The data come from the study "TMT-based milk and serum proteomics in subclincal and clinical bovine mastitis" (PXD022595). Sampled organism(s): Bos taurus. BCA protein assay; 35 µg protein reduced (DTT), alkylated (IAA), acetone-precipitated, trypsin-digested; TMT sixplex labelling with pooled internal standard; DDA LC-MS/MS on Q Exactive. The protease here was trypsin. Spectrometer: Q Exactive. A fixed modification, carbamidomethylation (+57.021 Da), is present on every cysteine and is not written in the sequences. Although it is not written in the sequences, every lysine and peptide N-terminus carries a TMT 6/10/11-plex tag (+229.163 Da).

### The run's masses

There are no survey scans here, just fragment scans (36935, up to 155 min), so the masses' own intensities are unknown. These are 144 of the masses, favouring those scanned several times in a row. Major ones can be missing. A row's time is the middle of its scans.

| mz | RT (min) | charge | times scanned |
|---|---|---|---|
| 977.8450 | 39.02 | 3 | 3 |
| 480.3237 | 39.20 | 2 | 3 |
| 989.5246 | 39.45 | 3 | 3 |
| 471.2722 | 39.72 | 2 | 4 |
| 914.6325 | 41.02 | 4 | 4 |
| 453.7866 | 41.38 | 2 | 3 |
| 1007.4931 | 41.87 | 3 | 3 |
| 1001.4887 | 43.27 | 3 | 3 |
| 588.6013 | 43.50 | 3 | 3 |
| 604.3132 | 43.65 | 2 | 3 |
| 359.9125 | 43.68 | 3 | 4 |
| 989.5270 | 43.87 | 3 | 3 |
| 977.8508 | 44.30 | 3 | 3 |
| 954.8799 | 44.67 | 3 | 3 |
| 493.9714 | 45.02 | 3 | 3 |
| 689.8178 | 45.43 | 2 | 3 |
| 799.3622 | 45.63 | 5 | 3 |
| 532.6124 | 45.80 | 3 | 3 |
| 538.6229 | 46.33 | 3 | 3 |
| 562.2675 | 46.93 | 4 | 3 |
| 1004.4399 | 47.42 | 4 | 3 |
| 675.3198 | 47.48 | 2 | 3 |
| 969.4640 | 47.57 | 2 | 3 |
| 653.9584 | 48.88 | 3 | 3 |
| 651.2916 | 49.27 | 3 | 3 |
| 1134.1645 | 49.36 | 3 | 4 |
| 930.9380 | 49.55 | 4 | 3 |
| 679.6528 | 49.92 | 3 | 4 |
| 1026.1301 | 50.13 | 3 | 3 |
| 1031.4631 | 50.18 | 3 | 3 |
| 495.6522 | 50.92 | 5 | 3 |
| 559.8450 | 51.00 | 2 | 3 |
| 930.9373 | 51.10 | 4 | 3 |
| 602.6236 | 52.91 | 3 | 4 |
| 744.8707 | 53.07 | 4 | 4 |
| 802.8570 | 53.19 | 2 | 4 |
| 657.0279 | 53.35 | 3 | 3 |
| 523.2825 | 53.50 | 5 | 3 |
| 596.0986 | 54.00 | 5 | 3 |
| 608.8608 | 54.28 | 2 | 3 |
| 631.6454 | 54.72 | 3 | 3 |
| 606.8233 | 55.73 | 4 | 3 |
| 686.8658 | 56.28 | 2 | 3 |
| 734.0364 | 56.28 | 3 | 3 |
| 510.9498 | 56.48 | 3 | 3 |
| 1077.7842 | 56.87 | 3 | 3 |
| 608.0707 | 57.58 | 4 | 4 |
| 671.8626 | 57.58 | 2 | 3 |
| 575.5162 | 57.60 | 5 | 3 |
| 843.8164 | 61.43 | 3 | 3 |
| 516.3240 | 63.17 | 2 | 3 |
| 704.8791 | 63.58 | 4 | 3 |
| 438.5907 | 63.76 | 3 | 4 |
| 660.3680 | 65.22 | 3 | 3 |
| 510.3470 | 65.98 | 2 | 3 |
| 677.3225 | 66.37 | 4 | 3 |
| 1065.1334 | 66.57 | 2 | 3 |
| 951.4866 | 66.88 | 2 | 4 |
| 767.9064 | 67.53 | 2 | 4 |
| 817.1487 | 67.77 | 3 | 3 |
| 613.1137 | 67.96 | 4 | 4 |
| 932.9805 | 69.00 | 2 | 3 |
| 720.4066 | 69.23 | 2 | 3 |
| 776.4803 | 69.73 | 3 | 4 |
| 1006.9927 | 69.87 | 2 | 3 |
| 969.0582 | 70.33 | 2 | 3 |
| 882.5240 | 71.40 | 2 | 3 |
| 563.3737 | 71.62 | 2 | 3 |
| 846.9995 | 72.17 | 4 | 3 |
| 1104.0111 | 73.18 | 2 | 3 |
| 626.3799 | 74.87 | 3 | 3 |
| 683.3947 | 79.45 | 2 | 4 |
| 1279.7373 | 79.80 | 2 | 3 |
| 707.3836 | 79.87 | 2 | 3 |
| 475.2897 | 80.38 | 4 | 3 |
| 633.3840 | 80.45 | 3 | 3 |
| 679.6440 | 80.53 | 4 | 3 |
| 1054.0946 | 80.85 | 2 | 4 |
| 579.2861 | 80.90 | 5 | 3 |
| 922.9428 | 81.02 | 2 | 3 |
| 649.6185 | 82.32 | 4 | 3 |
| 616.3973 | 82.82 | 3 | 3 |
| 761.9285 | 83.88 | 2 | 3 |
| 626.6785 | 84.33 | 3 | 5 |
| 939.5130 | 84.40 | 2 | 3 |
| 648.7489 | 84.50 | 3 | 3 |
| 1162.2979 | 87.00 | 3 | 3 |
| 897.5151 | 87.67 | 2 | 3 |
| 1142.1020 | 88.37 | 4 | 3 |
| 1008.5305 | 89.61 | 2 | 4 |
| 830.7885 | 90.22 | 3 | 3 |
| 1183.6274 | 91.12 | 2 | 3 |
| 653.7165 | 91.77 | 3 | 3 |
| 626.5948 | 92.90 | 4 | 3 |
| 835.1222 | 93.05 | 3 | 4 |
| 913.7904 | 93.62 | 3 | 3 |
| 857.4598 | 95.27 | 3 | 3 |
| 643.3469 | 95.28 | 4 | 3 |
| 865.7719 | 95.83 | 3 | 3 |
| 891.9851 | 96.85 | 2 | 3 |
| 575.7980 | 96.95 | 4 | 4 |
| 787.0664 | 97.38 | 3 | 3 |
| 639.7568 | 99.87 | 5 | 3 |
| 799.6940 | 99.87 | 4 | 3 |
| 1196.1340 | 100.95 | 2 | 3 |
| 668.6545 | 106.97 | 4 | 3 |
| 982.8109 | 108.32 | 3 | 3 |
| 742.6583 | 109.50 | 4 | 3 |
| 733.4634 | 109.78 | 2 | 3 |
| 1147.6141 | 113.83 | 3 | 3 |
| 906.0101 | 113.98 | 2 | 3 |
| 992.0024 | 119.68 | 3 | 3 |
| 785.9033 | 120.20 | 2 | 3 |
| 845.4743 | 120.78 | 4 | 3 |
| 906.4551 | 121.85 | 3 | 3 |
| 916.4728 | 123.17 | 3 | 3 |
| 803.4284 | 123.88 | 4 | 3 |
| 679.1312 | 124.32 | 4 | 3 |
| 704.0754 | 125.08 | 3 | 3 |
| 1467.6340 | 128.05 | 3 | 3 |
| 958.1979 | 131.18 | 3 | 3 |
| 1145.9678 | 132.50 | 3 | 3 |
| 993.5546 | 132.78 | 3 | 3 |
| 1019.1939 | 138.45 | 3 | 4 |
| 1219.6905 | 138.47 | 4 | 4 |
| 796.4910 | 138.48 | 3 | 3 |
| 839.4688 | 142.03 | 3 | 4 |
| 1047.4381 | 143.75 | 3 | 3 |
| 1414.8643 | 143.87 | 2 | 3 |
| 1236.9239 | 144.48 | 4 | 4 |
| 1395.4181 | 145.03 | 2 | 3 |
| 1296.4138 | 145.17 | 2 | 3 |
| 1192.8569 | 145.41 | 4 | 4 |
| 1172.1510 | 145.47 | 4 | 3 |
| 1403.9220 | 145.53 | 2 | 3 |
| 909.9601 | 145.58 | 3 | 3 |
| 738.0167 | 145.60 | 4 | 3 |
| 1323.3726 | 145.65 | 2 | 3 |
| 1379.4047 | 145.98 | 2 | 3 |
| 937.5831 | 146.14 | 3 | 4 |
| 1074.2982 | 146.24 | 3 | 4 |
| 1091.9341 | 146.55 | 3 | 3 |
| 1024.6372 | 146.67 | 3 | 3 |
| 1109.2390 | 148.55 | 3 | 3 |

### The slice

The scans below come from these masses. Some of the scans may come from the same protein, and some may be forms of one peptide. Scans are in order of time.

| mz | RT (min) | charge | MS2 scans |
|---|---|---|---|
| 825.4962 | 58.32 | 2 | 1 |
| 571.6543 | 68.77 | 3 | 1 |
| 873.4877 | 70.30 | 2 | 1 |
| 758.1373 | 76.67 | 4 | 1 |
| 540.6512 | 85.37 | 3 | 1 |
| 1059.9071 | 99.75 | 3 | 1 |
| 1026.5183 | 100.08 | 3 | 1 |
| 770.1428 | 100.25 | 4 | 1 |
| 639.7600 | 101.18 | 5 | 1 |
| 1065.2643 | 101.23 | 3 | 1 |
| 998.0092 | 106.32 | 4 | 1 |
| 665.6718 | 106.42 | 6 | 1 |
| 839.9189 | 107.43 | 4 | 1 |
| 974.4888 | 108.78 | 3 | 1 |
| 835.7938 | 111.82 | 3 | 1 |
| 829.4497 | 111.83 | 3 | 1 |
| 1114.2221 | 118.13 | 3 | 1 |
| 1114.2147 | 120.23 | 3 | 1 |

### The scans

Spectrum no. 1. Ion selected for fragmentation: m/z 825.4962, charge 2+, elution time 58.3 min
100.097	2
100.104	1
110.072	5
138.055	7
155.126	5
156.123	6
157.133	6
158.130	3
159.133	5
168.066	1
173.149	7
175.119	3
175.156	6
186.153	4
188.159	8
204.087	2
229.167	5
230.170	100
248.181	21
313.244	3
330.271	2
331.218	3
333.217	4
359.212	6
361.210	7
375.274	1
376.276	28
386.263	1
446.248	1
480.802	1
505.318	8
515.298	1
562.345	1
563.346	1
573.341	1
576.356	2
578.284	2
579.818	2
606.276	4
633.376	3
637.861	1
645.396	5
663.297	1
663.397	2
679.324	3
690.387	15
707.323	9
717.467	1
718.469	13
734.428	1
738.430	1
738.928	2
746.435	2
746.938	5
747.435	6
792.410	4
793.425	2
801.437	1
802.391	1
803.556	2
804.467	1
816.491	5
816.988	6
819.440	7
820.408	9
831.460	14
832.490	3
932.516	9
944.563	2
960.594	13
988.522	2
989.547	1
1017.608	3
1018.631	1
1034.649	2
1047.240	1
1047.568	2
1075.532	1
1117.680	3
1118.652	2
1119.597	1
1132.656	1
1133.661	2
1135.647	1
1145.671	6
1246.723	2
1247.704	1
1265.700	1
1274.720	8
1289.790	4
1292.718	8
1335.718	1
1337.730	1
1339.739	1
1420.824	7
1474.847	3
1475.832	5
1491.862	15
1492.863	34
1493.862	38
Labelled peaks: 230.170 intact tag, 376.276 y1, 960.594 b4, 718.469 b2, 932.516 y6, 505.318 y2, 1274.720 b7, 819.440 y5, 361.210 b1, 816.988 p-NH3++, 1145.671 b6, 645.396 y7++, 816.491 p-H2O++, 333.217 a1, 1289.790 y7, 1017.608 b5, 1117.680 a6, 633.376 y3, 1246.723 a7, 803.556 a3, 480.802 b4++, 801.437 y5-H2O, 637.861 b7++, 573.341 b6++
Rank 1: MKLEGQEK
Chance of being right: 99%
Protein: Inter-alpha-trypsin inhibitor heavy chain H1 (ITIH1, Q0VCM5)
Likely co-fragmented peptide: ESCTLPASAEK (2+, m/z 825.94): 446.248 b2, 576.356 y3, 606.276 b3, 707.323 b4, 734.428 y5, 820.408 b5, 944.563 y7, 1075.532 b8

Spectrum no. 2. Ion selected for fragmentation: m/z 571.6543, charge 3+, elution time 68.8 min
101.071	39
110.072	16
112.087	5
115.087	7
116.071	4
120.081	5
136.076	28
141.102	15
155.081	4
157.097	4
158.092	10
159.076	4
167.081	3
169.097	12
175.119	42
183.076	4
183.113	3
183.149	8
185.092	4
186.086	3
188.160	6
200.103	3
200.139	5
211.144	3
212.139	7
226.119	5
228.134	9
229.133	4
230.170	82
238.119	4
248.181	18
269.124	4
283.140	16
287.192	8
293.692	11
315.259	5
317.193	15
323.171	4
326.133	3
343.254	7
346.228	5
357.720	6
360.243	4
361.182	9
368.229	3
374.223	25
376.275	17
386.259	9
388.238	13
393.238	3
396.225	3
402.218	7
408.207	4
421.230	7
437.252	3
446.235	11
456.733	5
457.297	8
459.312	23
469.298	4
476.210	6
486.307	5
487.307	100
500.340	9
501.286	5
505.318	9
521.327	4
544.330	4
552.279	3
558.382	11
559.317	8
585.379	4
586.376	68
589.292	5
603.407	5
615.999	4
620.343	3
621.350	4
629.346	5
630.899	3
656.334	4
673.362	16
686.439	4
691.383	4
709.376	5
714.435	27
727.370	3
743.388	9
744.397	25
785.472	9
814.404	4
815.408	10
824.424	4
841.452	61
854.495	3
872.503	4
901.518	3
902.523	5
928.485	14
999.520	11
Labelled peaks: 487.307 b3, 230.170 intact tag, 586.376 b4, 841.452 y8, 175.119 y1, 101.071 immonium Q, 714.435 b5, 744.397 y7, 374.223 b2, 459.312 a3, 673.362 y6, 283.140 int PAN, 141.102 int PA-CO, 317.193 y3, 928.485 y9, 169.097 int PA, 558.382 a4, 999.520 y10, 446.235 y4, 158.092 y1-NH3, 785.472 b6, 228.134 int VQ, 287.192 b1, 559.317 y5, 421.230 y8++, 112.087 immonium R-NH3, 200.139 int VQ-CO, 346.228 a2, 157.097 int SP-CO, 872.503 b7, 185.092 int SP, 686.439 a5, 824.424 y8-NH3, 656.334 y6-NH3, 159.076 int AS, 469.298 b3-H2O, 167.081 int SP-H2O, 186.086 int AN, 396.225 int PANL, 200.103 int QA, 727.370 y7-NH3, 854.495 b7-H2O
Rank 1: GSLVQASPANLEAAR
Chance of being right: 99%
Protein: Inter-alpha-trypsin inhibitor heavy chain H1 (ITIH1, Q0VCM5)
Likely co-fragmented peptide: GTPSGNLYKPLADEK (4+, m/z 570.08): 376.275 y1, 388.238 b2, 505.318 y2, 620.343 y3, 629.346 b5, 691.383 y4, 743.388 b6, 901.518 y6

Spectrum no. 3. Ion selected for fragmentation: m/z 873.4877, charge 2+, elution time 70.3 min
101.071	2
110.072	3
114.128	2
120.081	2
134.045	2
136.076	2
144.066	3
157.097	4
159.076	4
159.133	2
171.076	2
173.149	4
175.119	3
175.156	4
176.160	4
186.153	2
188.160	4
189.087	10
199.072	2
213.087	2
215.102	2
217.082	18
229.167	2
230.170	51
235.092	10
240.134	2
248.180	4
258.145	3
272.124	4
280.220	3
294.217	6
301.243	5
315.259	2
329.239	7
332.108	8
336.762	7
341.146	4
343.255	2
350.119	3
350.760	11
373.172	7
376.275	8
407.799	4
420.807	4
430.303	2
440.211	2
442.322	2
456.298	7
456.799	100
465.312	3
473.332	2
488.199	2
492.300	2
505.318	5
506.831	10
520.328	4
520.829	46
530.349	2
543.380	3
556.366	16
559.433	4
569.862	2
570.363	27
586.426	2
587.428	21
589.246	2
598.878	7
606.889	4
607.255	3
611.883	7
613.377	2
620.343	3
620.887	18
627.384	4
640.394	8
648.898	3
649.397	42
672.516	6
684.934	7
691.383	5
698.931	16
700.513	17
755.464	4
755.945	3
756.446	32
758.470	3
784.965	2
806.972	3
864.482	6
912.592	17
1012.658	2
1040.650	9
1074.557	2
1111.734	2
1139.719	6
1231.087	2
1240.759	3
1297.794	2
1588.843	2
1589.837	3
Labelled peaks: 230.170 intact tag, 649.397 b8++, 756.446 b10++, 570.363 b6++, 587.428 b1, 620.887 b7++, 217.082 y2-H2O, 912.592 b4, 700.513 b2, 698.931 b9++, 235.092 y2, 1040.650 b5, 332.108 y3-H2O, 640.394 b8-H2O++, 611.883 b7-H2O++, 373.172 int TGVD, 864.482 p-H2O++, 1139.719 b6, 672.516 a2, 341.146 int PDQ, 272.124 int GVD, 559.433 a1, 258.145 int VTG, 350.119 y3, 806.972 b11++, 607.255 y6, 1240.759 b7, 1297.794 b8, 1012.658 a5, 240.134 int VTG-H2O, 134.045 y1, 589.246 y6-H2O, 101.071 immonium Q, 488.199 y5-H2O, 440.211 int PDQV
Rank 1: KLPDQVTGVDTD
Chance of being right: 99%
Protein: Inter-alpha-trypsin inhibitor heavy chain H1 (ITIH1, Q0VCM5)

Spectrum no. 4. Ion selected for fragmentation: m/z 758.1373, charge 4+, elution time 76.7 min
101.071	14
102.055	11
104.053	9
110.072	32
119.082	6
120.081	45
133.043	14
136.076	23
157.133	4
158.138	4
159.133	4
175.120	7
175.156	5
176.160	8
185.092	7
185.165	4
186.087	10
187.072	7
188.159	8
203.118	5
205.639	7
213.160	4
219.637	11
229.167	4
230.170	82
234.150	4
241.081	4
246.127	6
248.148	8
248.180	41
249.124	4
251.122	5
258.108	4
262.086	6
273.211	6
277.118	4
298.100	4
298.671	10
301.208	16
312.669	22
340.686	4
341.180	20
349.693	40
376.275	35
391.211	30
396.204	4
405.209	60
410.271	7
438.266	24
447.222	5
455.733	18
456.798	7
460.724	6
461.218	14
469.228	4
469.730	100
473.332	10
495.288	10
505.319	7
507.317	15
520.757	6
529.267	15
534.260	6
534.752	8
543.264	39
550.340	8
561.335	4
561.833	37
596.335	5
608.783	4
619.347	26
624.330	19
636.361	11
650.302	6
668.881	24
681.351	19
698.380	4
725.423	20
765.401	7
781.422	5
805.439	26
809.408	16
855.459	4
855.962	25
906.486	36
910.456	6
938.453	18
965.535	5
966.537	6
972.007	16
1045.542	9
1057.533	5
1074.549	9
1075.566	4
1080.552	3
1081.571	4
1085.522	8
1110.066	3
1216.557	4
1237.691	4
Labelled peaks: 469.730 b7++, 230.170 intact tag, 405.209 b6++, 120.081 immonium F, 543.264 b8++, 561.833 y5++, 906.486 y11++, 376.275 y1, 110.072 immonium H, 619.347 y6++, 805.439 y9++, 855.962 y10++, 438.266 b2, 668.881 y7++, 312.669 b4++, 341.180 b5++, 725.423 y8++, 681.351 b5, 624.330 b4, 938.453 b7, 972.007 y12++, 301.208 b1, 809.408 b6, 507.317 y2, 461.218 b7-NH3++, 101.071 immonium Q, 133.043 immonium C(cam), 219.637 b2++, 102.055 immonium E, 636.361 y3, 495.288 b3, 186.087 int GQ, 104.053 immonium M, 1045.542 y13++, 1085.522 b8, 534.752 b8-NH3++, 248.148 b3++, 765.401 y4, 410.271 a2, 187.072 int GE, 460.724 b7-H2O++, 650.302 b10-H2O++, 273.211 a1, 262.086 int TC, 534.260 b8-H2O++, 910.456 a7, 596.335 a4, 1057.533 a8, 608.783 b9++, 1216.557 b9, 249.124 int EF-CO, 396.204 b6-H2O++, 277.118 int EF, 185.165 int LV-CO, 213.160 int LV, 1237.691 y6, 258.108 int QE, 1110.066 y14++
Rank 1: AHGEGQEFMTTCLVDKEEMK picked at isotope +2
Chance of being right: 99%
Protein: Inter-alpha-trypsin inhibitor heavy chain H1 (ITIH1, Q0VCM5)

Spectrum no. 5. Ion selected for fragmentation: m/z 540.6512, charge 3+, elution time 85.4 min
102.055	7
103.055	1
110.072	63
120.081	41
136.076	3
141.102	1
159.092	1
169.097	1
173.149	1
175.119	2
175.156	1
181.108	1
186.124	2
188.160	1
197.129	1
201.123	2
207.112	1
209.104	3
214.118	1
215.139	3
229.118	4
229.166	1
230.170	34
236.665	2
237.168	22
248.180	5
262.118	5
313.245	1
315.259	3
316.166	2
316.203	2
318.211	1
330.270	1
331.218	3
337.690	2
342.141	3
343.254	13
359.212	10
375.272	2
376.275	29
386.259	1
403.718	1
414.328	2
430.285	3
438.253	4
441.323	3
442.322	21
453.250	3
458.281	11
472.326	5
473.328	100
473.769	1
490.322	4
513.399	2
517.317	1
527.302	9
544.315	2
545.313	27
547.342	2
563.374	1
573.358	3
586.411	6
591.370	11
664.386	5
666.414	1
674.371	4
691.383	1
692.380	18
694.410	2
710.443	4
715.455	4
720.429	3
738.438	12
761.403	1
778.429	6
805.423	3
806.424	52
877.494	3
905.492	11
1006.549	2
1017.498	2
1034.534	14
Labelled peaks: 473.328 y2, 806.424 b5, 120.081 immonium F, 230.170 intact tag, 376.275 y1, 545.313 b3, 237.168 y2++, 692.380 b4, 1034.534 b7, 458.281 b2, 905.492 b6, 359.212 b1, 527.302 b3-H2O, 102.055 immonium E, 778.429 a5, 586.411 y3, 262.118 int FN, 664.386 a4, 229.118 int VE, 715.455 y4, 674.371 b4-H2O, 877.494 a6, 430.285 a2, 331.218 a1, 186.124 int NV-CO, 201.123 int VE-CO, 1017.498 b7-NH3, 517.317 a3, 214.118 int NV
Rank 1: EVSFNVEIPK
Chance of being right: 99%
Protein: Inter-alpha-trypsin inhibitor heavy chain H1 (ITIH1, Q0VCM5)

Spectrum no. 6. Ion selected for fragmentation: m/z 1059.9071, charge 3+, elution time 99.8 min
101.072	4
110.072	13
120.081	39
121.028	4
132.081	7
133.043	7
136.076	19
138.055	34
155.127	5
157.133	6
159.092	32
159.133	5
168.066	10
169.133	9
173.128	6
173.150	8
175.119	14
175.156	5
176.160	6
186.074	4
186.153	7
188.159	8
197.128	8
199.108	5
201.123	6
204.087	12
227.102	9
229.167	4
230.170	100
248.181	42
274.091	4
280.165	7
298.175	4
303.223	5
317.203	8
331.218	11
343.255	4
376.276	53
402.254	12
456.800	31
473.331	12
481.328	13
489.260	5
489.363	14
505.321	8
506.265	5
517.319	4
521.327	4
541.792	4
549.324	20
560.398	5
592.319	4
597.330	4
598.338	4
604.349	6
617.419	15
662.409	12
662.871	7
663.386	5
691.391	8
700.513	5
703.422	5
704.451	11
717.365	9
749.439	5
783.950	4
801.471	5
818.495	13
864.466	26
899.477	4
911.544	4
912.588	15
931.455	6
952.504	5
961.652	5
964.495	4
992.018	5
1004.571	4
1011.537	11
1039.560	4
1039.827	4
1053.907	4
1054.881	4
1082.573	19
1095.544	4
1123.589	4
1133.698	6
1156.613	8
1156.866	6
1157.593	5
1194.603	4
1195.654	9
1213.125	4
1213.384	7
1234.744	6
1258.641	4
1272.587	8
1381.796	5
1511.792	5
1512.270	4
Labelled peaks: 230.170 intact tag, 376.276 y1, 120.081 immonium F, 864.466 b6, 549.324 b3, 1082.573 b8, 481.328 y4++, 662.409 b4, 402.254 b2, 331.218 b1, 1011.537 b7, 1195.654 b9, 1234.744 y7, 1133.698 y6, 749.439 b5, 961.652 y4, 992.018 y14++, 1381.796 y8, 303.223 a1, 521.327 a3, 1053.907 p-H2O+++, 1039.560 y15-H2O++, 1258.641 y19++, 783.950 y10++
Rank 1: TAFISDFAITADENAFTGDIKDK
Chance of being right: 99%
Protein: Inter-alpha-trypsin inhibitor heavy chain H1 (ITIH1, Q0VCM5)

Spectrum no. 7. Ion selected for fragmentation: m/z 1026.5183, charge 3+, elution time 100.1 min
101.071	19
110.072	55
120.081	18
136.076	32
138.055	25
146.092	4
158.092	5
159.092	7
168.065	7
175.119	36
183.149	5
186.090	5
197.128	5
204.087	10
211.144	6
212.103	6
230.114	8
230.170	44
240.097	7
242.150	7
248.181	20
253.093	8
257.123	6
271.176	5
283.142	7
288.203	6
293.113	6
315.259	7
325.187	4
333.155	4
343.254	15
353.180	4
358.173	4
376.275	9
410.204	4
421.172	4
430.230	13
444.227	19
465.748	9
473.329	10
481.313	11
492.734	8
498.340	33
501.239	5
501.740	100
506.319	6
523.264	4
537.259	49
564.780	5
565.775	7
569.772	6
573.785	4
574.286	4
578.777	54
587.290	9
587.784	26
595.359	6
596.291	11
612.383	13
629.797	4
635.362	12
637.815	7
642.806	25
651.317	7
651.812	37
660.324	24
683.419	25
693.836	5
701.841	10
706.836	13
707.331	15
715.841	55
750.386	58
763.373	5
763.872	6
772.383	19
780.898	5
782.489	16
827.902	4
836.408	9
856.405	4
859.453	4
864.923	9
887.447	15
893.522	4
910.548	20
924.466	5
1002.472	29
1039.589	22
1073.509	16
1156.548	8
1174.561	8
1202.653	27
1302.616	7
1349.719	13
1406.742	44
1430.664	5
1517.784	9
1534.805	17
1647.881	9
Labelled peaks: 501.740 b6++, 750.386 b4, 110.072 immonium H, 715.841 b10++, 578.777 b8-H2O++, 537.259 b7++, 230.170 intact tag, 1406.742 y12, 651.812 b9++, 175.119 y1, 498.340 y4, 136.076 immonium Y, 1002.472 b6, 1202.653 y10, 587.784 b8++, 683.419 y6, 642.806 b9-H2O++, 1039.589 y9, 910.548 y8, 772.383 b11++, 101.071 immonium Q, 444.227 b5++, 120.081 immonium F, 1534.805 y13, 1073.509 b7, 782.489 y7, 887.447 b5, 707.331 b10-NH3++, 343.254 b1, 612.383 y5, 706.836 b10-H2O++, 1349.719 y11, 635.362 b3, 481.313 y4-NH3, 836.408 b12++, 864.923 b13++, 1517.784 y13-NH3, 1647.881 y14, 230.114 int TQ, 492.734 b6-H2O++, 253.093 int DH, 1174.561 b8, 1156.548 b8-H2O, 242.150 int QL, 1302.616 b9, 315.259 a1, 283.142 int ANP, 595.359 y5-NH3, 288.203 y2, 293.113 int YE, 257.123 int QQ, 211.144 int PL, 212.103 int NP, 506.319 b2, 763.872 b11-NH3++, 183.149 int PL-CO, 158.092 y1-NH3, 271.176 y2-NH3, 1430.664 b10, 763.373 b11-H2O++, 325.187 int NPL, 893.522 y8-NH3, 358.173 int TQQ, 421.172 int YEQ, 333.155 int QGF, 827.902 b12-NH3++, 859.453 a5, 856.405 b13-NH3++
Rank 1: IYEDHDATQQLQGFYEQVANPLLR
Chance of being right: 99%
Protein: Inter-alpha-trypsin inhibitor heavy chain H1 (ITIH1, Q0VCM5)

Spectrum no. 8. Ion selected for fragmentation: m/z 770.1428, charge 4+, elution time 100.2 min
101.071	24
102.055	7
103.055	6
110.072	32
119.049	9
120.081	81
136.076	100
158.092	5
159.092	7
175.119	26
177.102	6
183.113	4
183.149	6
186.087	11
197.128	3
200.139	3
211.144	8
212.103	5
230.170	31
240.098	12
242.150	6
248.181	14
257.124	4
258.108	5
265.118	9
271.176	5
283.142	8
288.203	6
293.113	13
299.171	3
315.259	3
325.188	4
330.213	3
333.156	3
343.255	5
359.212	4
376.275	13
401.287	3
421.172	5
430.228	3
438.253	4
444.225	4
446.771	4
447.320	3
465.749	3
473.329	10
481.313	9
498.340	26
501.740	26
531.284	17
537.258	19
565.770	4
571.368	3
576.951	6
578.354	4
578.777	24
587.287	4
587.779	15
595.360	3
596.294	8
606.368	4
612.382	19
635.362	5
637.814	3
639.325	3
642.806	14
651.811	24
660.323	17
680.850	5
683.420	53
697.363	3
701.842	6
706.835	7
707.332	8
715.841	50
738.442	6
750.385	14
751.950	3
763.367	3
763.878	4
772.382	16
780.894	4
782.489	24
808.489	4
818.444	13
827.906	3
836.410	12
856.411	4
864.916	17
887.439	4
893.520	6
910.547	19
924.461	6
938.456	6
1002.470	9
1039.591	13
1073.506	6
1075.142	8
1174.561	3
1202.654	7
The same neutral mass as scan 7, at another charge and at about the same time. Shared peaks include scan 7's y2, y4, y5, y6, y7, y8, y9 and y10.
Labelled peaks: 136.076 immonium Y, 120.081 immonium F, 683.420 y6, 715.841 b10++, 110.072 immonium H, 230.170 intact tag, 498.340 y4, 501.740 b6++, 175.119 y1, 101.071 immonium Q, 578.777 b8-H2O++, 782.489 y7, 651.811 b9++, 537.258 b7++, 612.382 y5, 910.547 y8, 864.916 b13++, 772.382 b11++, 587.779 b8++, 750.385 b4, 642.806 b9-H2O++, 293.113 int YE, 1039.591 y9, 836.410 b12++, 240.098 int EQ-H2O, 186.087 int QG, 265.118 int YE-CO, 481.313 y4-NH3, 1002.470 b6, 283.142 int ANP, 211.144 int PL, 707.332 b10-NH3++, 706.835 b10-H2O++, 1202.654 y10, 102.055 immonium E, 183.149 int PL-CO, 938.456 b14++, 893.520 y8-NH3, 288.203 y2, 242.150 int QL, 1073.506 b7, 158.092 y1-NH3, 635.362 b3, 258.108 int EQ, 271.176 y2-NH3, 343.255 b1, 421.172 int YEQ, 212.103 int NP, 856.411 b13-NH3++, 887.439 b5, 444.225 b5++, 325.188 int NPL, 257.124 int QQ, 333.156 int QGF, 595.360 y5-NH3, 827.906 b12-NH3++, 299.171 int LQG, 401.287 y3, 315.259 a1, 1174.561 b8
Rank 1: IYEDHDATQQLQGFYEQVANPLLR
Chance of being right: 99%
Protein: Inter-alpha-trypsin inhibitor heavy chain H1 (ITIH1, Q0VCM5)

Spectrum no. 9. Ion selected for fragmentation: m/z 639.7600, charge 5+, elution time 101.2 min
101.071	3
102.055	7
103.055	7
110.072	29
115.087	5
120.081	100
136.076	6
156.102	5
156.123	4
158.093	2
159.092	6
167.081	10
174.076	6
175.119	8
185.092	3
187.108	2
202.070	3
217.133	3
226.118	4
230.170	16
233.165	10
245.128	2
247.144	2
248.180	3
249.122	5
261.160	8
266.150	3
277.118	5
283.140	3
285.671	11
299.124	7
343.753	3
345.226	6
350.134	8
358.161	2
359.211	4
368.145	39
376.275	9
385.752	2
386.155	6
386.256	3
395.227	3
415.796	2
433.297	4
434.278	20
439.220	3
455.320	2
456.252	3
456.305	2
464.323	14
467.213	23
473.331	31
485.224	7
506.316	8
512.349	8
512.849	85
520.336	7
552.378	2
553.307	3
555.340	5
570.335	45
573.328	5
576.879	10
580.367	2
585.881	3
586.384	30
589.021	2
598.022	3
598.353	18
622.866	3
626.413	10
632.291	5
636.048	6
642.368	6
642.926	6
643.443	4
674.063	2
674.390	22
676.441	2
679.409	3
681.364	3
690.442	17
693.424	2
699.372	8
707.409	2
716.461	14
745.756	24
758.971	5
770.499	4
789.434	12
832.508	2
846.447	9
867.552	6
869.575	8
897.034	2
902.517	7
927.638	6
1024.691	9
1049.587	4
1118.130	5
Labelled peaks: 120.081 immonium F, 570.335 y5, 110.072 immonium H, 745.756 b15+++, 674.390 b13+++, 598.353 b11+++, 690.442 b8++, 230.170 intact tag, 285.671 y5++, 626.413 b7++, 233.165 int IF-CO, 576.879 b6++, 846.447 y7, 506.316 b9+++, 699.372 y6, 175.119 y1, 261.160 int IF, 102.055 immonium E, 520.336 b5++, 636.048 b12+++, 345.226 y3, 555.340 b10+++, 758.971 b9++, 277.118 int FE, 1118.130 b15++, 249.122 int FE-CO, 226.118 int PQ, 343.753 b2++, 101.071 immonium Q, 681.364 y6-H2O, 456.252 y4-NH3, 553.307 y5-NH3, 283.140 int PQG, 158.093 y1-NH3, 358.161 int EID, 897.034 b11++, 456.305 b4++, 707.409 b14+++, 832.508 b10++, 455.320 int KP
Rank 1: VKPQQLVQHFEIDVDIFEPQGIR picked at isotope +1
Chance of being right: 99%
Protein: Inter-alpha-trypsin inhibitor heavy chain H1 (ITIH1, Q0VCM5)

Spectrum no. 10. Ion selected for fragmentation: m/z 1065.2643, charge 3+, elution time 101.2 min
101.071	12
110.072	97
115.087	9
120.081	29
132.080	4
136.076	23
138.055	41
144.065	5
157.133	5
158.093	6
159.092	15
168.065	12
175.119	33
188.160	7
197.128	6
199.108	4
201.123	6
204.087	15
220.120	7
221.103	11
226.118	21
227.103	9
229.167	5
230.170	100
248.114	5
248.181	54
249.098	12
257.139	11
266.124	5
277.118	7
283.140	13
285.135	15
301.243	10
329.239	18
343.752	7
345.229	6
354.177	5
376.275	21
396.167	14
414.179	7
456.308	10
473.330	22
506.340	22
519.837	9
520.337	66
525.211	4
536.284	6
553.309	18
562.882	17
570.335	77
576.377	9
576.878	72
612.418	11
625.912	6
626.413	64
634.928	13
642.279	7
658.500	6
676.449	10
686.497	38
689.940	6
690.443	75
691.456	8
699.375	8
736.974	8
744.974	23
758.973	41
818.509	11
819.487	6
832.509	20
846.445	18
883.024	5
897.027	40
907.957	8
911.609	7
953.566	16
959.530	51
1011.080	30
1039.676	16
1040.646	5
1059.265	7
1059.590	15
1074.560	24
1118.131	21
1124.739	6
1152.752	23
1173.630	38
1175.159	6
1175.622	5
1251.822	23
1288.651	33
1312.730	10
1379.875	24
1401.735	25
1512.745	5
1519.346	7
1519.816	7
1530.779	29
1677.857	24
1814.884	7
Labelled peaks: 230.170 intact tag, 110.072 immonium H, 570.335 y5, 690.443 b8++, 576.878 b6++, 520.337 b5++, 626.413 b7++, 959.530 y8, 758.973 b9++, 897.027 b11++, 1173.630 y10, 686.497 b2, 1288.651 y11, 175.119 y1, 1011.080 b13++, 1530.779 y13, 120.081 immonium F, 1401.735 y12, 1074.560 y9, 1379.875 b8, 1677.857 y14, 1251.822 b7, 1152.752 b6, 226.118 int PQ, 1118.131 b15++, 832.509 b10++, 553.309 y5-NH3, 846.445 y7, 329.239 b1, 953.566 b12++, 1039.676 b5, 285.135 int HF, 1059.590 p-NH3+++, 396.167 int HFE-H2O, 283.140 int PQG, 101.071 immonium Q, 257.139 int HF-CO, 1312.730 b18++, 456.308 b4++, 301.243 a1, 227.103 int EP, 699.375 y6, 907.957 y15++, 343.752 b2++, 414.179 int HFE, 1059.265 p-H2O+++, 911.609 b4, 277.118 int FE, 658.500 a2, 158.093 y1-NH3, 354.177 int PQQ, 266.124 int QH, 199.108 int EP-CO
Rank 1: VKPQQLVQHFEIDVDIFEPQGIR
Chance of being right: 99%
Protein: Inter-alpha-trypsin inhibitor heavy chain H1 (ITIH1, Q0VCM5)

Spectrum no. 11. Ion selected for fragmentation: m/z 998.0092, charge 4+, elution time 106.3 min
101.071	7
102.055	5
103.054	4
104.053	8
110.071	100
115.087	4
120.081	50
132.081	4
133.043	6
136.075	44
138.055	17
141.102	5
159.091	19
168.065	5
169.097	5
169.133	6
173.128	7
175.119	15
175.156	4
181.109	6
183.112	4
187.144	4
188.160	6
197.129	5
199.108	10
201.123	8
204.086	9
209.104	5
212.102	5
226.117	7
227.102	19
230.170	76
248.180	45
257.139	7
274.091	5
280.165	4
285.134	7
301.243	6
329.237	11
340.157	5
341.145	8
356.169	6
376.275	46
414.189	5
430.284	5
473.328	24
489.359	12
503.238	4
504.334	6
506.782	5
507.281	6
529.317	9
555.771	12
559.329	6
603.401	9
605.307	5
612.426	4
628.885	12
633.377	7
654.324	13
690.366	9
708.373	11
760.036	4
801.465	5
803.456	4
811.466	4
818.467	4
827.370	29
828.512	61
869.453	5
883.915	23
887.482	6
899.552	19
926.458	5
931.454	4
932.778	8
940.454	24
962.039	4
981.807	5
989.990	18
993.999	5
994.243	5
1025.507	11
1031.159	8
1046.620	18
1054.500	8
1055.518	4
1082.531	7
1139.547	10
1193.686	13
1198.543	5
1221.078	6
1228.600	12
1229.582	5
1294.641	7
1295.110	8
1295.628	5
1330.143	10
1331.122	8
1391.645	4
Labelled peaks: 110.071 immonium H, 230.170 intact tag, 828.512 y5, 120.081 immonium F, 376.275 y1, 136.075 immonium Y, 827.370 b12++, 940.454 b14++, 883.915 b13++, 899.552 y6, 989.990 b15++, 1046.620 y7, 654.324 b9++, 1193.686 y8, 489.359 y2, 1025.507 b16++, 708.373 b4, 329.237 b1, 1330.143 b21++, 1139.547 b18++, 690.366 b4-H2O, 603.401 y3, 1054.500 b25+++, 932.778 b22+++, 1082.531 b17++, 101.071 immonium Q, 285.134 int HF, 257.139 int HF-CO, 226.117 int PQ, 1221.078 b19++, 356.169 int FAH, 181.109 int AH-CO, 133.043 immonium C(cam), 301.243 a1, 141.102 int AP-CO, 209.104 int AH, 981.807 b23+++, 430.284 b2, 169.097 int AP, 503.238 int FAHF, 931.454 b14-H2O++
Rank 1: VTYDVNRDDACDLLVANNYFAHFFAPQNLK
Chance of being right: 99%
Protein: Inter-alpha-trypsin inhibitor heavy chain H1 (ITIH1, Q0VCM5)

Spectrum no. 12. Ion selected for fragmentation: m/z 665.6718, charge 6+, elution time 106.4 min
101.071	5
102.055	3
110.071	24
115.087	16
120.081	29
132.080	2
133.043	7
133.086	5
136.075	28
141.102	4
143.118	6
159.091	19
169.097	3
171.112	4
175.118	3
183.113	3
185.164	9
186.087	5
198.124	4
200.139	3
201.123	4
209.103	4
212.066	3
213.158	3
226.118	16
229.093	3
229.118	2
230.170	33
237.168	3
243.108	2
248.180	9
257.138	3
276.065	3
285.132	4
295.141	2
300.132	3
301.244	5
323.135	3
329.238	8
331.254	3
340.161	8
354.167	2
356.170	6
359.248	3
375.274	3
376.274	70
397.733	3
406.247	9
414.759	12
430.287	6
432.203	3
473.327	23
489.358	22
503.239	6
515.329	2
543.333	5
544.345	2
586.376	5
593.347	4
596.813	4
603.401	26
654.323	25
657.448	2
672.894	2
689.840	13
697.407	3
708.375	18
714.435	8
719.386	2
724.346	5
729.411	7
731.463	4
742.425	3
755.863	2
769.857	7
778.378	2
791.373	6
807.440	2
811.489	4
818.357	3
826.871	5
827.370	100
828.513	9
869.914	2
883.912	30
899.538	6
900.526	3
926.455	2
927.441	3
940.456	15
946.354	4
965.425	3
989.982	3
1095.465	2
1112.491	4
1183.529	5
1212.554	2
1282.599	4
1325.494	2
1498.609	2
The same neutral mass as scan 11, at another charge and at about the same time. The peaks in common include that scan's b12++, b13++, b14++, b15++, y1, y2, y3 and y5.
Labelled peaks: 827.370 b12++, 376.274 y1, 230.170 intact tag, 883.912 b13++, 120.081 immonium F, 136.075 immonium Y, 603.401 y3, 654.323 b9++, 110.071 immonium H, 489.358 y2, 708.375 b4, 226.118 int PQ, 940.456 b14++, 689.840 b10++, 414.759 y5++, 828.513 y5, 185.164 int LV-CO, 406.247 y5-NH3++, 329.238 b1, 340.161 int PQN, 714.435 y4-NH3, 769.857 b11++, 133.043 immonium C(cam), 356.170 int FAH, 503.239 int FAHF, 143.118 int VA-CO, 430.287 b2, 101.071 immonium Q, 301.244 a1, 186.087 int AN, 586.376 y3-NH3, 201.123 int DL-CO, 141.102 int AP-CO, 811.489 y5-NH3, 198.124 int PQ-CO, 171.112 int VA, 209.103 int AH, 285.132 int HF, 596.813 b8++, 593.347 b3, 731.463 y4, 213.158 int LV, 818.357 b12-H2O++, 229.093 int NN, 989.982 b15++, 276.065 int CD, 169.097 int AP, 300.132 int ANN, 257.138 int HF-CO, 359.248 y1-NH3, 432.203 int HFF, 295.141 int FF, 243.108 int QN, 807.440 b5, 229.118 int DL
Rank 1: VTYDVNRDDACDLLVANNYFAHFFAPQNLK
Chance of being right: 99%
Protein: Inter-alpha-trypsin inhibitor heavy chain H1 (ITIH1, Q0VCM5)

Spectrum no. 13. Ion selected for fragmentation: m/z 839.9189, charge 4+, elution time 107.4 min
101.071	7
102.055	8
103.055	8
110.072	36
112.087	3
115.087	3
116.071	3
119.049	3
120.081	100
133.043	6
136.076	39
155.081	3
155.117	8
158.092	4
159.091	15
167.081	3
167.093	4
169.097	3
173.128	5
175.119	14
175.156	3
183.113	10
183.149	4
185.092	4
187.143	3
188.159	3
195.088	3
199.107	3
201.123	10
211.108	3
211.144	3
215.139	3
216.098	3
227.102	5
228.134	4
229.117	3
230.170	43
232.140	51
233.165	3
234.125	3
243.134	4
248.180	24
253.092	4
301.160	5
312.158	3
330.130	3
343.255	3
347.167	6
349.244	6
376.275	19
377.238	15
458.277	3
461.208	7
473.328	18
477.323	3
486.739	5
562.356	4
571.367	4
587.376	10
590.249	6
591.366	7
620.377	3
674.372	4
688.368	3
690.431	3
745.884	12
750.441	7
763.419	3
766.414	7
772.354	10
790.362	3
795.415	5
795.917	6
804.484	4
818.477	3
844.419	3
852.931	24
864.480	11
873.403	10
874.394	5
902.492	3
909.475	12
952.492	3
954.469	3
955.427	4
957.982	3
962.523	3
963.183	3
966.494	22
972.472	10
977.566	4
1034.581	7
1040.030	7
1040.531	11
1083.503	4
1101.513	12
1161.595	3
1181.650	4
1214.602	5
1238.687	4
Labelled peaks: 120.081 immonium F, 232.140 y2, 230.170 intact tag, 136.076 immonium Y, 110.072 immonium H, 852.931 b13++, 966.494 b15++, 377.238 b1, 175.119 y1, 1101.513 y10-CH4SO, 745.884 b11++, 909.475 b14++, 1040.531 b16++ iso1, 864.480 b5, 587.376 b3, 873.403 y8-CH4SO, 201.123 int SL, 972.472 y9-CH4SO, 772.354 y7-H2O, 183.113 int SL-H2O, 102.055 immonium E, 1034.581 b7, 1040.030 b16++, 461.208 y4, 750.441 b4, 590.249 y5, 347.167 y3, 795.917 b12++ iso1, 349.244 a1, 173.128 int SL-CO, 795.415 b12++, 1214.602 y11-CH4SO, 158.092 y1-NH3, 183.149 int PL-CO, 243.134 int LE, 977.566 b6, 1238.687 b9, 1181.650 b8, 228.134 int NL, 167.093 int GH-CO, 253.092 int HD, 844.419 b13-NH3++, 688.368 b10++, 195.088 int GH, 229.117 int DL, 211.144 int PL, 790.362 y7, 215.139 int LE-CO, 330.130 int DVD, 112.087 immonium R-NH3, 957.982 b15-NH3++
Rank 1: FPLYNLGFGHDVDLNFLEVM[+15.9949]SLENN[+0.9840]GR
Chance of being right: 99%
Protein: Inter-alpha-trypsin inhibitor heavy chain H1 (ITIH1, Q0VCM5)

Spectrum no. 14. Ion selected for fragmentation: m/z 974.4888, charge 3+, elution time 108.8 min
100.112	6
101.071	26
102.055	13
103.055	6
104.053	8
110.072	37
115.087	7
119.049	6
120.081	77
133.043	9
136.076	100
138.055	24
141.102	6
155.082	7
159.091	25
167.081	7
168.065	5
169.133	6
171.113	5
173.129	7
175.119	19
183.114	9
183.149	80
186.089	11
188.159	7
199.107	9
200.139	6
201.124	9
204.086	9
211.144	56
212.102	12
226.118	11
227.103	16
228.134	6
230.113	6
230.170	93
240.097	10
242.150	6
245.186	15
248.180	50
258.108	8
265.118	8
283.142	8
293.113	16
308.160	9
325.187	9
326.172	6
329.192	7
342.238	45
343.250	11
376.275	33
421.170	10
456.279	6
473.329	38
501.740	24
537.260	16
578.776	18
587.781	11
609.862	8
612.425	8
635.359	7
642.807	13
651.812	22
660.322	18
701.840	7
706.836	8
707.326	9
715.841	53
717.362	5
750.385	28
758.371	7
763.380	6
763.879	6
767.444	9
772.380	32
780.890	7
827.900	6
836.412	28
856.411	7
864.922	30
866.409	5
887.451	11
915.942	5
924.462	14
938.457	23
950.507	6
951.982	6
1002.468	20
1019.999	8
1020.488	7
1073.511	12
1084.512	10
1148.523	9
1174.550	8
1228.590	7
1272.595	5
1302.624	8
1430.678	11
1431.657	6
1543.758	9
Against scan 7, this peptide measures about 156.09 Da lighter. Recurring here: that scan's b8++, b9, b9++, b10, b10++, b11++, b12++ and b13++.
Labelled peaks: 136.076 immonium Y, 230.170 intact tag, 183.149 int PL-CO, 120.081 immonium F, 211.144 int PL, 715.841 b10++, 342.238 y3, 110.072 immonium H, 772.380 b11++, 864.922 b13++, 750.385 b4, 836.412 b12++, 101.071 immonium Q, 501.740 b6++, 938.457 b14++, 651.812 b9++, 1002.468 b6, 578.776 b8-H2O++, 293.113 int YE, 537.260 b7++, 245.186 y2, 642.807 b9-H2O++, 102.055 immonium E, 212.102 int NP, 1073.511 b7, 587.781 b8++, 1430.678 b10, 343.250 b1, 887.451 b5, 186.089 int QG, 240.097 int EQ-H2O, 1084.512 b16++, 421.170 int YEQ, 707.326 b10-NH3++, 325.187 int NPL, 1543.758 b11, 258.108 int EQ, 1019.999 b15++, 1174.550 b8, 283.142 int ANP, 706.836 b10-H2O++, 1302.624 b9, 265.118 int YE-CO, 635.359 b3, 856.411 b13-NH3++, 827.900 b12-NH3++, 228.134 int QV, 242.150 int QL, 456.279 y4, 763.879 b11-NH3++, 200.139 int QV-CO, 230.113 int TQ, 763.380 b11-H2O++, 171.113 int VA
Rank 1: IYEDHDATQQLQGFYEQVANPLL
Chance of being right: 99%
Protein: Inter-alpha-trypsin inhibitor heavy chain H1 (ITIH1, Q0VCM5)

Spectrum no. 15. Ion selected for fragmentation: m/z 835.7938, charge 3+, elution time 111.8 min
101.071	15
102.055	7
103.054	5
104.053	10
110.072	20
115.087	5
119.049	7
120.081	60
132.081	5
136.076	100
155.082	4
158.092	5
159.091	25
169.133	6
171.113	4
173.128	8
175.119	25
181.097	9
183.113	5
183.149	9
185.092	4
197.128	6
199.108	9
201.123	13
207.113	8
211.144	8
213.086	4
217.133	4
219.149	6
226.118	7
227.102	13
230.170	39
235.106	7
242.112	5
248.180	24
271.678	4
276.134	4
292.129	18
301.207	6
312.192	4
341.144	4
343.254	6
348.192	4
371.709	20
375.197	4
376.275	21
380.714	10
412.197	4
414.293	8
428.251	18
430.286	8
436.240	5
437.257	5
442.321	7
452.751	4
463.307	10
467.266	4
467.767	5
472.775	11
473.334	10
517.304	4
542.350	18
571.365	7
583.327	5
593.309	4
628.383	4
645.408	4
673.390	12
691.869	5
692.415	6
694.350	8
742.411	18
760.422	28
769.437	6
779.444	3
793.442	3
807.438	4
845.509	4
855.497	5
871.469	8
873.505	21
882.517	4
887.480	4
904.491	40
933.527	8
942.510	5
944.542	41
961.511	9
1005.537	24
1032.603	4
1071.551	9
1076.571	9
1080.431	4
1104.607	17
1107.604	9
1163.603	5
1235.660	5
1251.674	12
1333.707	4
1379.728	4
Labelled peaks: 136.076 immonium Y, 120.081 immonium F, 944.542 b7, 230.170 intact tag, 760.422 b5, 175.119 y1, 873.505 b6, 742.411 b5-H2O, 542.350 b3, 101.071 immonium Q, 1251.674 p++, 673.390 b4, 104.053 immonium M, 1107.604 b8, 414.293 b2, 694.350 y6, 301.207 b1, 1235.660 b9, 158.092 y1-NH3, 855.497 b6-H2O, 845.509 a6, 807.438 y7, 593.309 y5, 348.192 int LAY
Rank 1: ALQMSLAYQFVTP[+15.9949]LTSMTVR picked at isotope +3
Chance of being right: 90%
Protein: Inter-alpha-trypsin inhibitor heavy chain H1 (ITIH1, Q0VCM5)

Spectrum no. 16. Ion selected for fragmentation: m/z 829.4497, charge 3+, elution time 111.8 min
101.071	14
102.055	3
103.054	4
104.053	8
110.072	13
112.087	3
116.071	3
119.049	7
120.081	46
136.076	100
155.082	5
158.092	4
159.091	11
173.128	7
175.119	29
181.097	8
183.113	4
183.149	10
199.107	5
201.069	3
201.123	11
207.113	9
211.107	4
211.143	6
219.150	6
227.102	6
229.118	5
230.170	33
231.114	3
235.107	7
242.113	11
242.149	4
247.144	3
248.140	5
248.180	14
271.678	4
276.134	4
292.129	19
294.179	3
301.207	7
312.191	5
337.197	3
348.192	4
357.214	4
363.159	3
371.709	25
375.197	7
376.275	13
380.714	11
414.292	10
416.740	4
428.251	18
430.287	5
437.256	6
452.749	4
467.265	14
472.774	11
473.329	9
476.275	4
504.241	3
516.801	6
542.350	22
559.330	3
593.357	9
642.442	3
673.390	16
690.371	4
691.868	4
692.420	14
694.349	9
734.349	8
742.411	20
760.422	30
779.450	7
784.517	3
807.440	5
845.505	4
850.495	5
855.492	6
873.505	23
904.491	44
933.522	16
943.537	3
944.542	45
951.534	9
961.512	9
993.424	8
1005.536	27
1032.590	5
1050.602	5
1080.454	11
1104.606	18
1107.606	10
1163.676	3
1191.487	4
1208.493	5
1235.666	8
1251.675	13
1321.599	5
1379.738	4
Labelled peaks: 136.076 immonium Y, 120.081 immonium F, 944.542 b7, 904.491 y8, 230.170 intact tag, 760.422 b5, 175.119 y1, 1005.536 y9, 873.505 b6, 542.350 b3, 742.411 b5-H2O, 292.129 int YQ, 1104.606 y10, 673.390 b4, 101.071 immonium Q, 1251.675 y11, 201.123 int SL, 1107.606 b8, 414.292 b2, 183.149 int PL-CO, 694.349 y6, 207.113 int AY-CO, 104.053 immonium M, 181.097 int TP-H2O, 1235.666 b9, 235.107 int AY, 173.128 int SL-CO, 301.207 b1, 211.143 int PL, 855.492 b6-H2O, 219.150 int FV-CO, 312.191 int TPL, 248.140 int QF-CO, 199.107 int TP, 807.440 y7, 158.092 y1-NH3, 242.149 int LQ, 276.134 int QF, 348.192 int LAY, 690.371 y12++, 452.749 y8++, 1379.738 y12, 183.113 int SL-H2O, 247.144 int FV, 294.179 int TPL-H2O, 112.087 immonium R-NH3
Rank 1: ALQMSLAYQFVTPLTSMTVR
Chance of being right: 99%
Protein: Inter-alpha-trypsin inhibitor heavy chain H1 (ITIH1, Q0VCM5)

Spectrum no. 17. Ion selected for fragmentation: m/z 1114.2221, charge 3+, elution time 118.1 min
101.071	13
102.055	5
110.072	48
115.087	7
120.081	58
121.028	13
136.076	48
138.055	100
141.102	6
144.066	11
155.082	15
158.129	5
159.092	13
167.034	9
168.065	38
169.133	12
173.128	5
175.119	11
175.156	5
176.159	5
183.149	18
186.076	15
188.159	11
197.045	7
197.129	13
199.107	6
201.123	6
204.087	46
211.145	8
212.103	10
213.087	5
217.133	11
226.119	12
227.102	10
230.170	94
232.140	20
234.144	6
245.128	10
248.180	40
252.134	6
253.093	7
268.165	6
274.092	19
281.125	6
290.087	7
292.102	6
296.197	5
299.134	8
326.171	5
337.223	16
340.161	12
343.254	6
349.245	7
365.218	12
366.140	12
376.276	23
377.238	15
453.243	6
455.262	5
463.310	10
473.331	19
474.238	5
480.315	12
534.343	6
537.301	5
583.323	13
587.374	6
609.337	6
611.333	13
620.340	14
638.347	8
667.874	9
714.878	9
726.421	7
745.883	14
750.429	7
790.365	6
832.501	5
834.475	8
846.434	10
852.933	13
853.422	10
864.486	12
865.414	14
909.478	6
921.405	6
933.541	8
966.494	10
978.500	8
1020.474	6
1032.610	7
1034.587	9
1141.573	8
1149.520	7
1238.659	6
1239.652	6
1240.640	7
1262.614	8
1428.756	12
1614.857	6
Against scan 13, the neutral mass is about 16.00 Da lighter. Recurring here: scan 13's b9, b11++, b13++, b14++, b15++, y1, y2 and y7.
Labelled peaks: 230.170 intact tag, 120.081 immonium F, 136.076 immonium Y, 110.072 immonium H, 232.140 y2, 377.238 b1, 745.883 b11++, 852.933 b13++, 864.486 b5, 175.119 y1, 966.494 b15++, 1034.587 b7, 1262.614 y11, 349.245 a1, 1149.520 y10, 750.429 b4, 587.374 b3, 1239.652 b9 iso1, 921.405 y8, 1020.474 y9, 909.478 b14++, 1238.659 b9, 790.365 y7, 102.055 immonium E
Rank 1: FPLYNLGFGHDVDLNFLEVMSLENN[+0.9840]GR
Chance of being right: 95%
Protein: Inter-alpha-trypsin inhibitor heavy chain H1 (ITIH1, Q0VCM5)

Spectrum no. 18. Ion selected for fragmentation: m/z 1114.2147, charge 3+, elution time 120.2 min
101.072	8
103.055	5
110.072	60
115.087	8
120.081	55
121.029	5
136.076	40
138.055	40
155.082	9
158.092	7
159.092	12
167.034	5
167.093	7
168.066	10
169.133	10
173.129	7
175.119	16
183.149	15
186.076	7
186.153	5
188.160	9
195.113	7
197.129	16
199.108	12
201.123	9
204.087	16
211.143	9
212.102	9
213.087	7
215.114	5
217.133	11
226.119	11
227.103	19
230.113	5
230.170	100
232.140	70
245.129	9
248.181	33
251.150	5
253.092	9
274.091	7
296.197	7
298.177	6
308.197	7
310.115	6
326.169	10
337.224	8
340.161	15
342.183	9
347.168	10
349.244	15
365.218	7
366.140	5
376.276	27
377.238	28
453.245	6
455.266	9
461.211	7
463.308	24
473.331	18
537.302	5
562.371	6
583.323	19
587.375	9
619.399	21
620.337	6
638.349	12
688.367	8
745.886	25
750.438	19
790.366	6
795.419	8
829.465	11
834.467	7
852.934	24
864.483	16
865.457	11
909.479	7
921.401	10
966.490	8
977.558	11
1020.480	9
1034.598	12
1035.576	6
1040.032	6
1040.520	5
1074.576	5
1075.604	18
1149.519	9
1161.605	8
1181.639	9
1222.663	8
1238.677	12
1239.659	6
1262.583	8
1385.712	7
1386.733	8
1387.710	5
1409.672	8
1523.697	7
Same precursor as scan 17, but 2 min later. Recurring here: scan 17's b14++, b15++, y1, y2, y7, y8, y9 and y10.
Labelled peaks: 230.170 intact tag, 232.140 y2, 110.072 immonium H, 120.081 immonium F, 136.076 immonium Y, 377.238 b1, 745.886 b11++, 852.934 b13++, 750.438 b4, 864.483 b5, 175.119 y1, 183.149 int PL-CO, 349.244 a1, 1238.677 b9, 1034.598 b7, 977.558 b6, 347.168 y3, 921.401 y8, 253.092 int HD, 211.143 int PL, 201.123 int SL, 1149.519 y10, 587.375 b3, 1181.639 b8, 1020.480 y9, 966.490 b15++, 795.419 b12++, 688.367 b10++, 1409.672 y12, 1523.697 y13, 158.092 y1-NH3, 909.479 b14++, 173.129 int SL-CO, 461.211 y4, 790.366 y7, 310.115 int GHD, 1040.032 b16++, 215.114 y2-NH3
Rank 1: FPLYNLGFGHDVDLNFLEVMSLENN[+0.9840]GR
Chance of being right: 90%
Protein: Inter-alpha-trypsin inhibitor heavy chain H1 (ITIH1, Q0VCM5)

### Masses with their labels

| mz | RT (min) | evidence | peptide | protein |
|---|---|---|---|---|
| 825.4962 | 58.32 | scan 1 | MKLEGQEK | ITIH1 |
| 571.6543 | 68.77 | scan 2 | GSLVQASPANLEAAR | ITIH1 |
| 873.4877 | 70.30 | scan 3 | KLPDQVTGVDTD | ITIH1 |
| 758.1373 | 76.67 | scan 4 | AHGEGQEFMTTCLVDKEEMK picked at isotope +2 | ITIH1 |
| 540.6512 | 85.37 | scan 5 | EVSFNVEIPK | ITIH1 |
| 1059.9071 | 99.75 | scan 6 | TAFISDFAITADENAFTGDIKDK | ITIH1 |
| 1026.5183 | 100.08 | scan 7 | IYEDHDATQQLQGFYEQVANPLLR | ITIH1 |
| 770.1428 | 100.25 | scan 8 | IYEDHDATQQLQGFYEQVANPLLR | ITIH1 |
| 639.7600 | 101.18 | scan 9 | VKPQQLVQHFEIDVDIFEPQGIR picked at isotope +1 | ITIH1 |
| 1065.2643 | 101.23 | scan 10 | VKPQQLVQHFEIDVDIFEPQGIR | ITIH1 |
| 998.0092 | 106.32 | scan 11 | VTYDVNRDDACDLLVANNYFAHFFAPQNLK | ITIH1 |
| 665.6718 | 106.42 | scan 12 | VTYDVNRDDACDLLVANNYFAHFFAPQNLK | ITIH1 |
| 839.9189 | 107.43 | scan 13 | FPLYNLGFGHDVDLNFLEVM[+15.9949]SLENN[+0.9840]GR | ITIH1 |
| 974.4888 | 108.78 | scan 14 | IYEDHDATQQLQGFYEQVANPLL | ITIH1 |
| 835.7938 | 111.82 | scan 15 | ALQMSLAYQFVTP[+15.9949]LTSMTVR picked at isotope +3 | ITIH1 |
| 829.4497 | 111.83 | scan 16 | ALQMSLAYQFVTPLTSMTVR | ITIH1 |
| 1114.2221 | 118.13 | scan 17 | FPLYNLGFGHDVDLNFLEVMSLENN[+0.9840]GR | ITIH1 |
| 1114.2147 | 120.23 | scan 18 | FPLYNLGFGHDVDLNFLEVMSLENN[+0.9840]GR | ITIH1 |

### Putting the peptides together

- Scans 1, 2, 3, 4, 5, 6, 7, 8, 9, 10, 11, 12, 13, 14, 15, 16, 17 and 18: 12 peptides of Inter-alpha-trypsin inhibitor heavy chain H1 (ITIH1, Q0VCM5). These scans cover residues 79-111, 176-198, 253-282, 337-351, 423-449, 453-476, 524-543, 574-581, 588-607 and 656-667 of its 906 residues.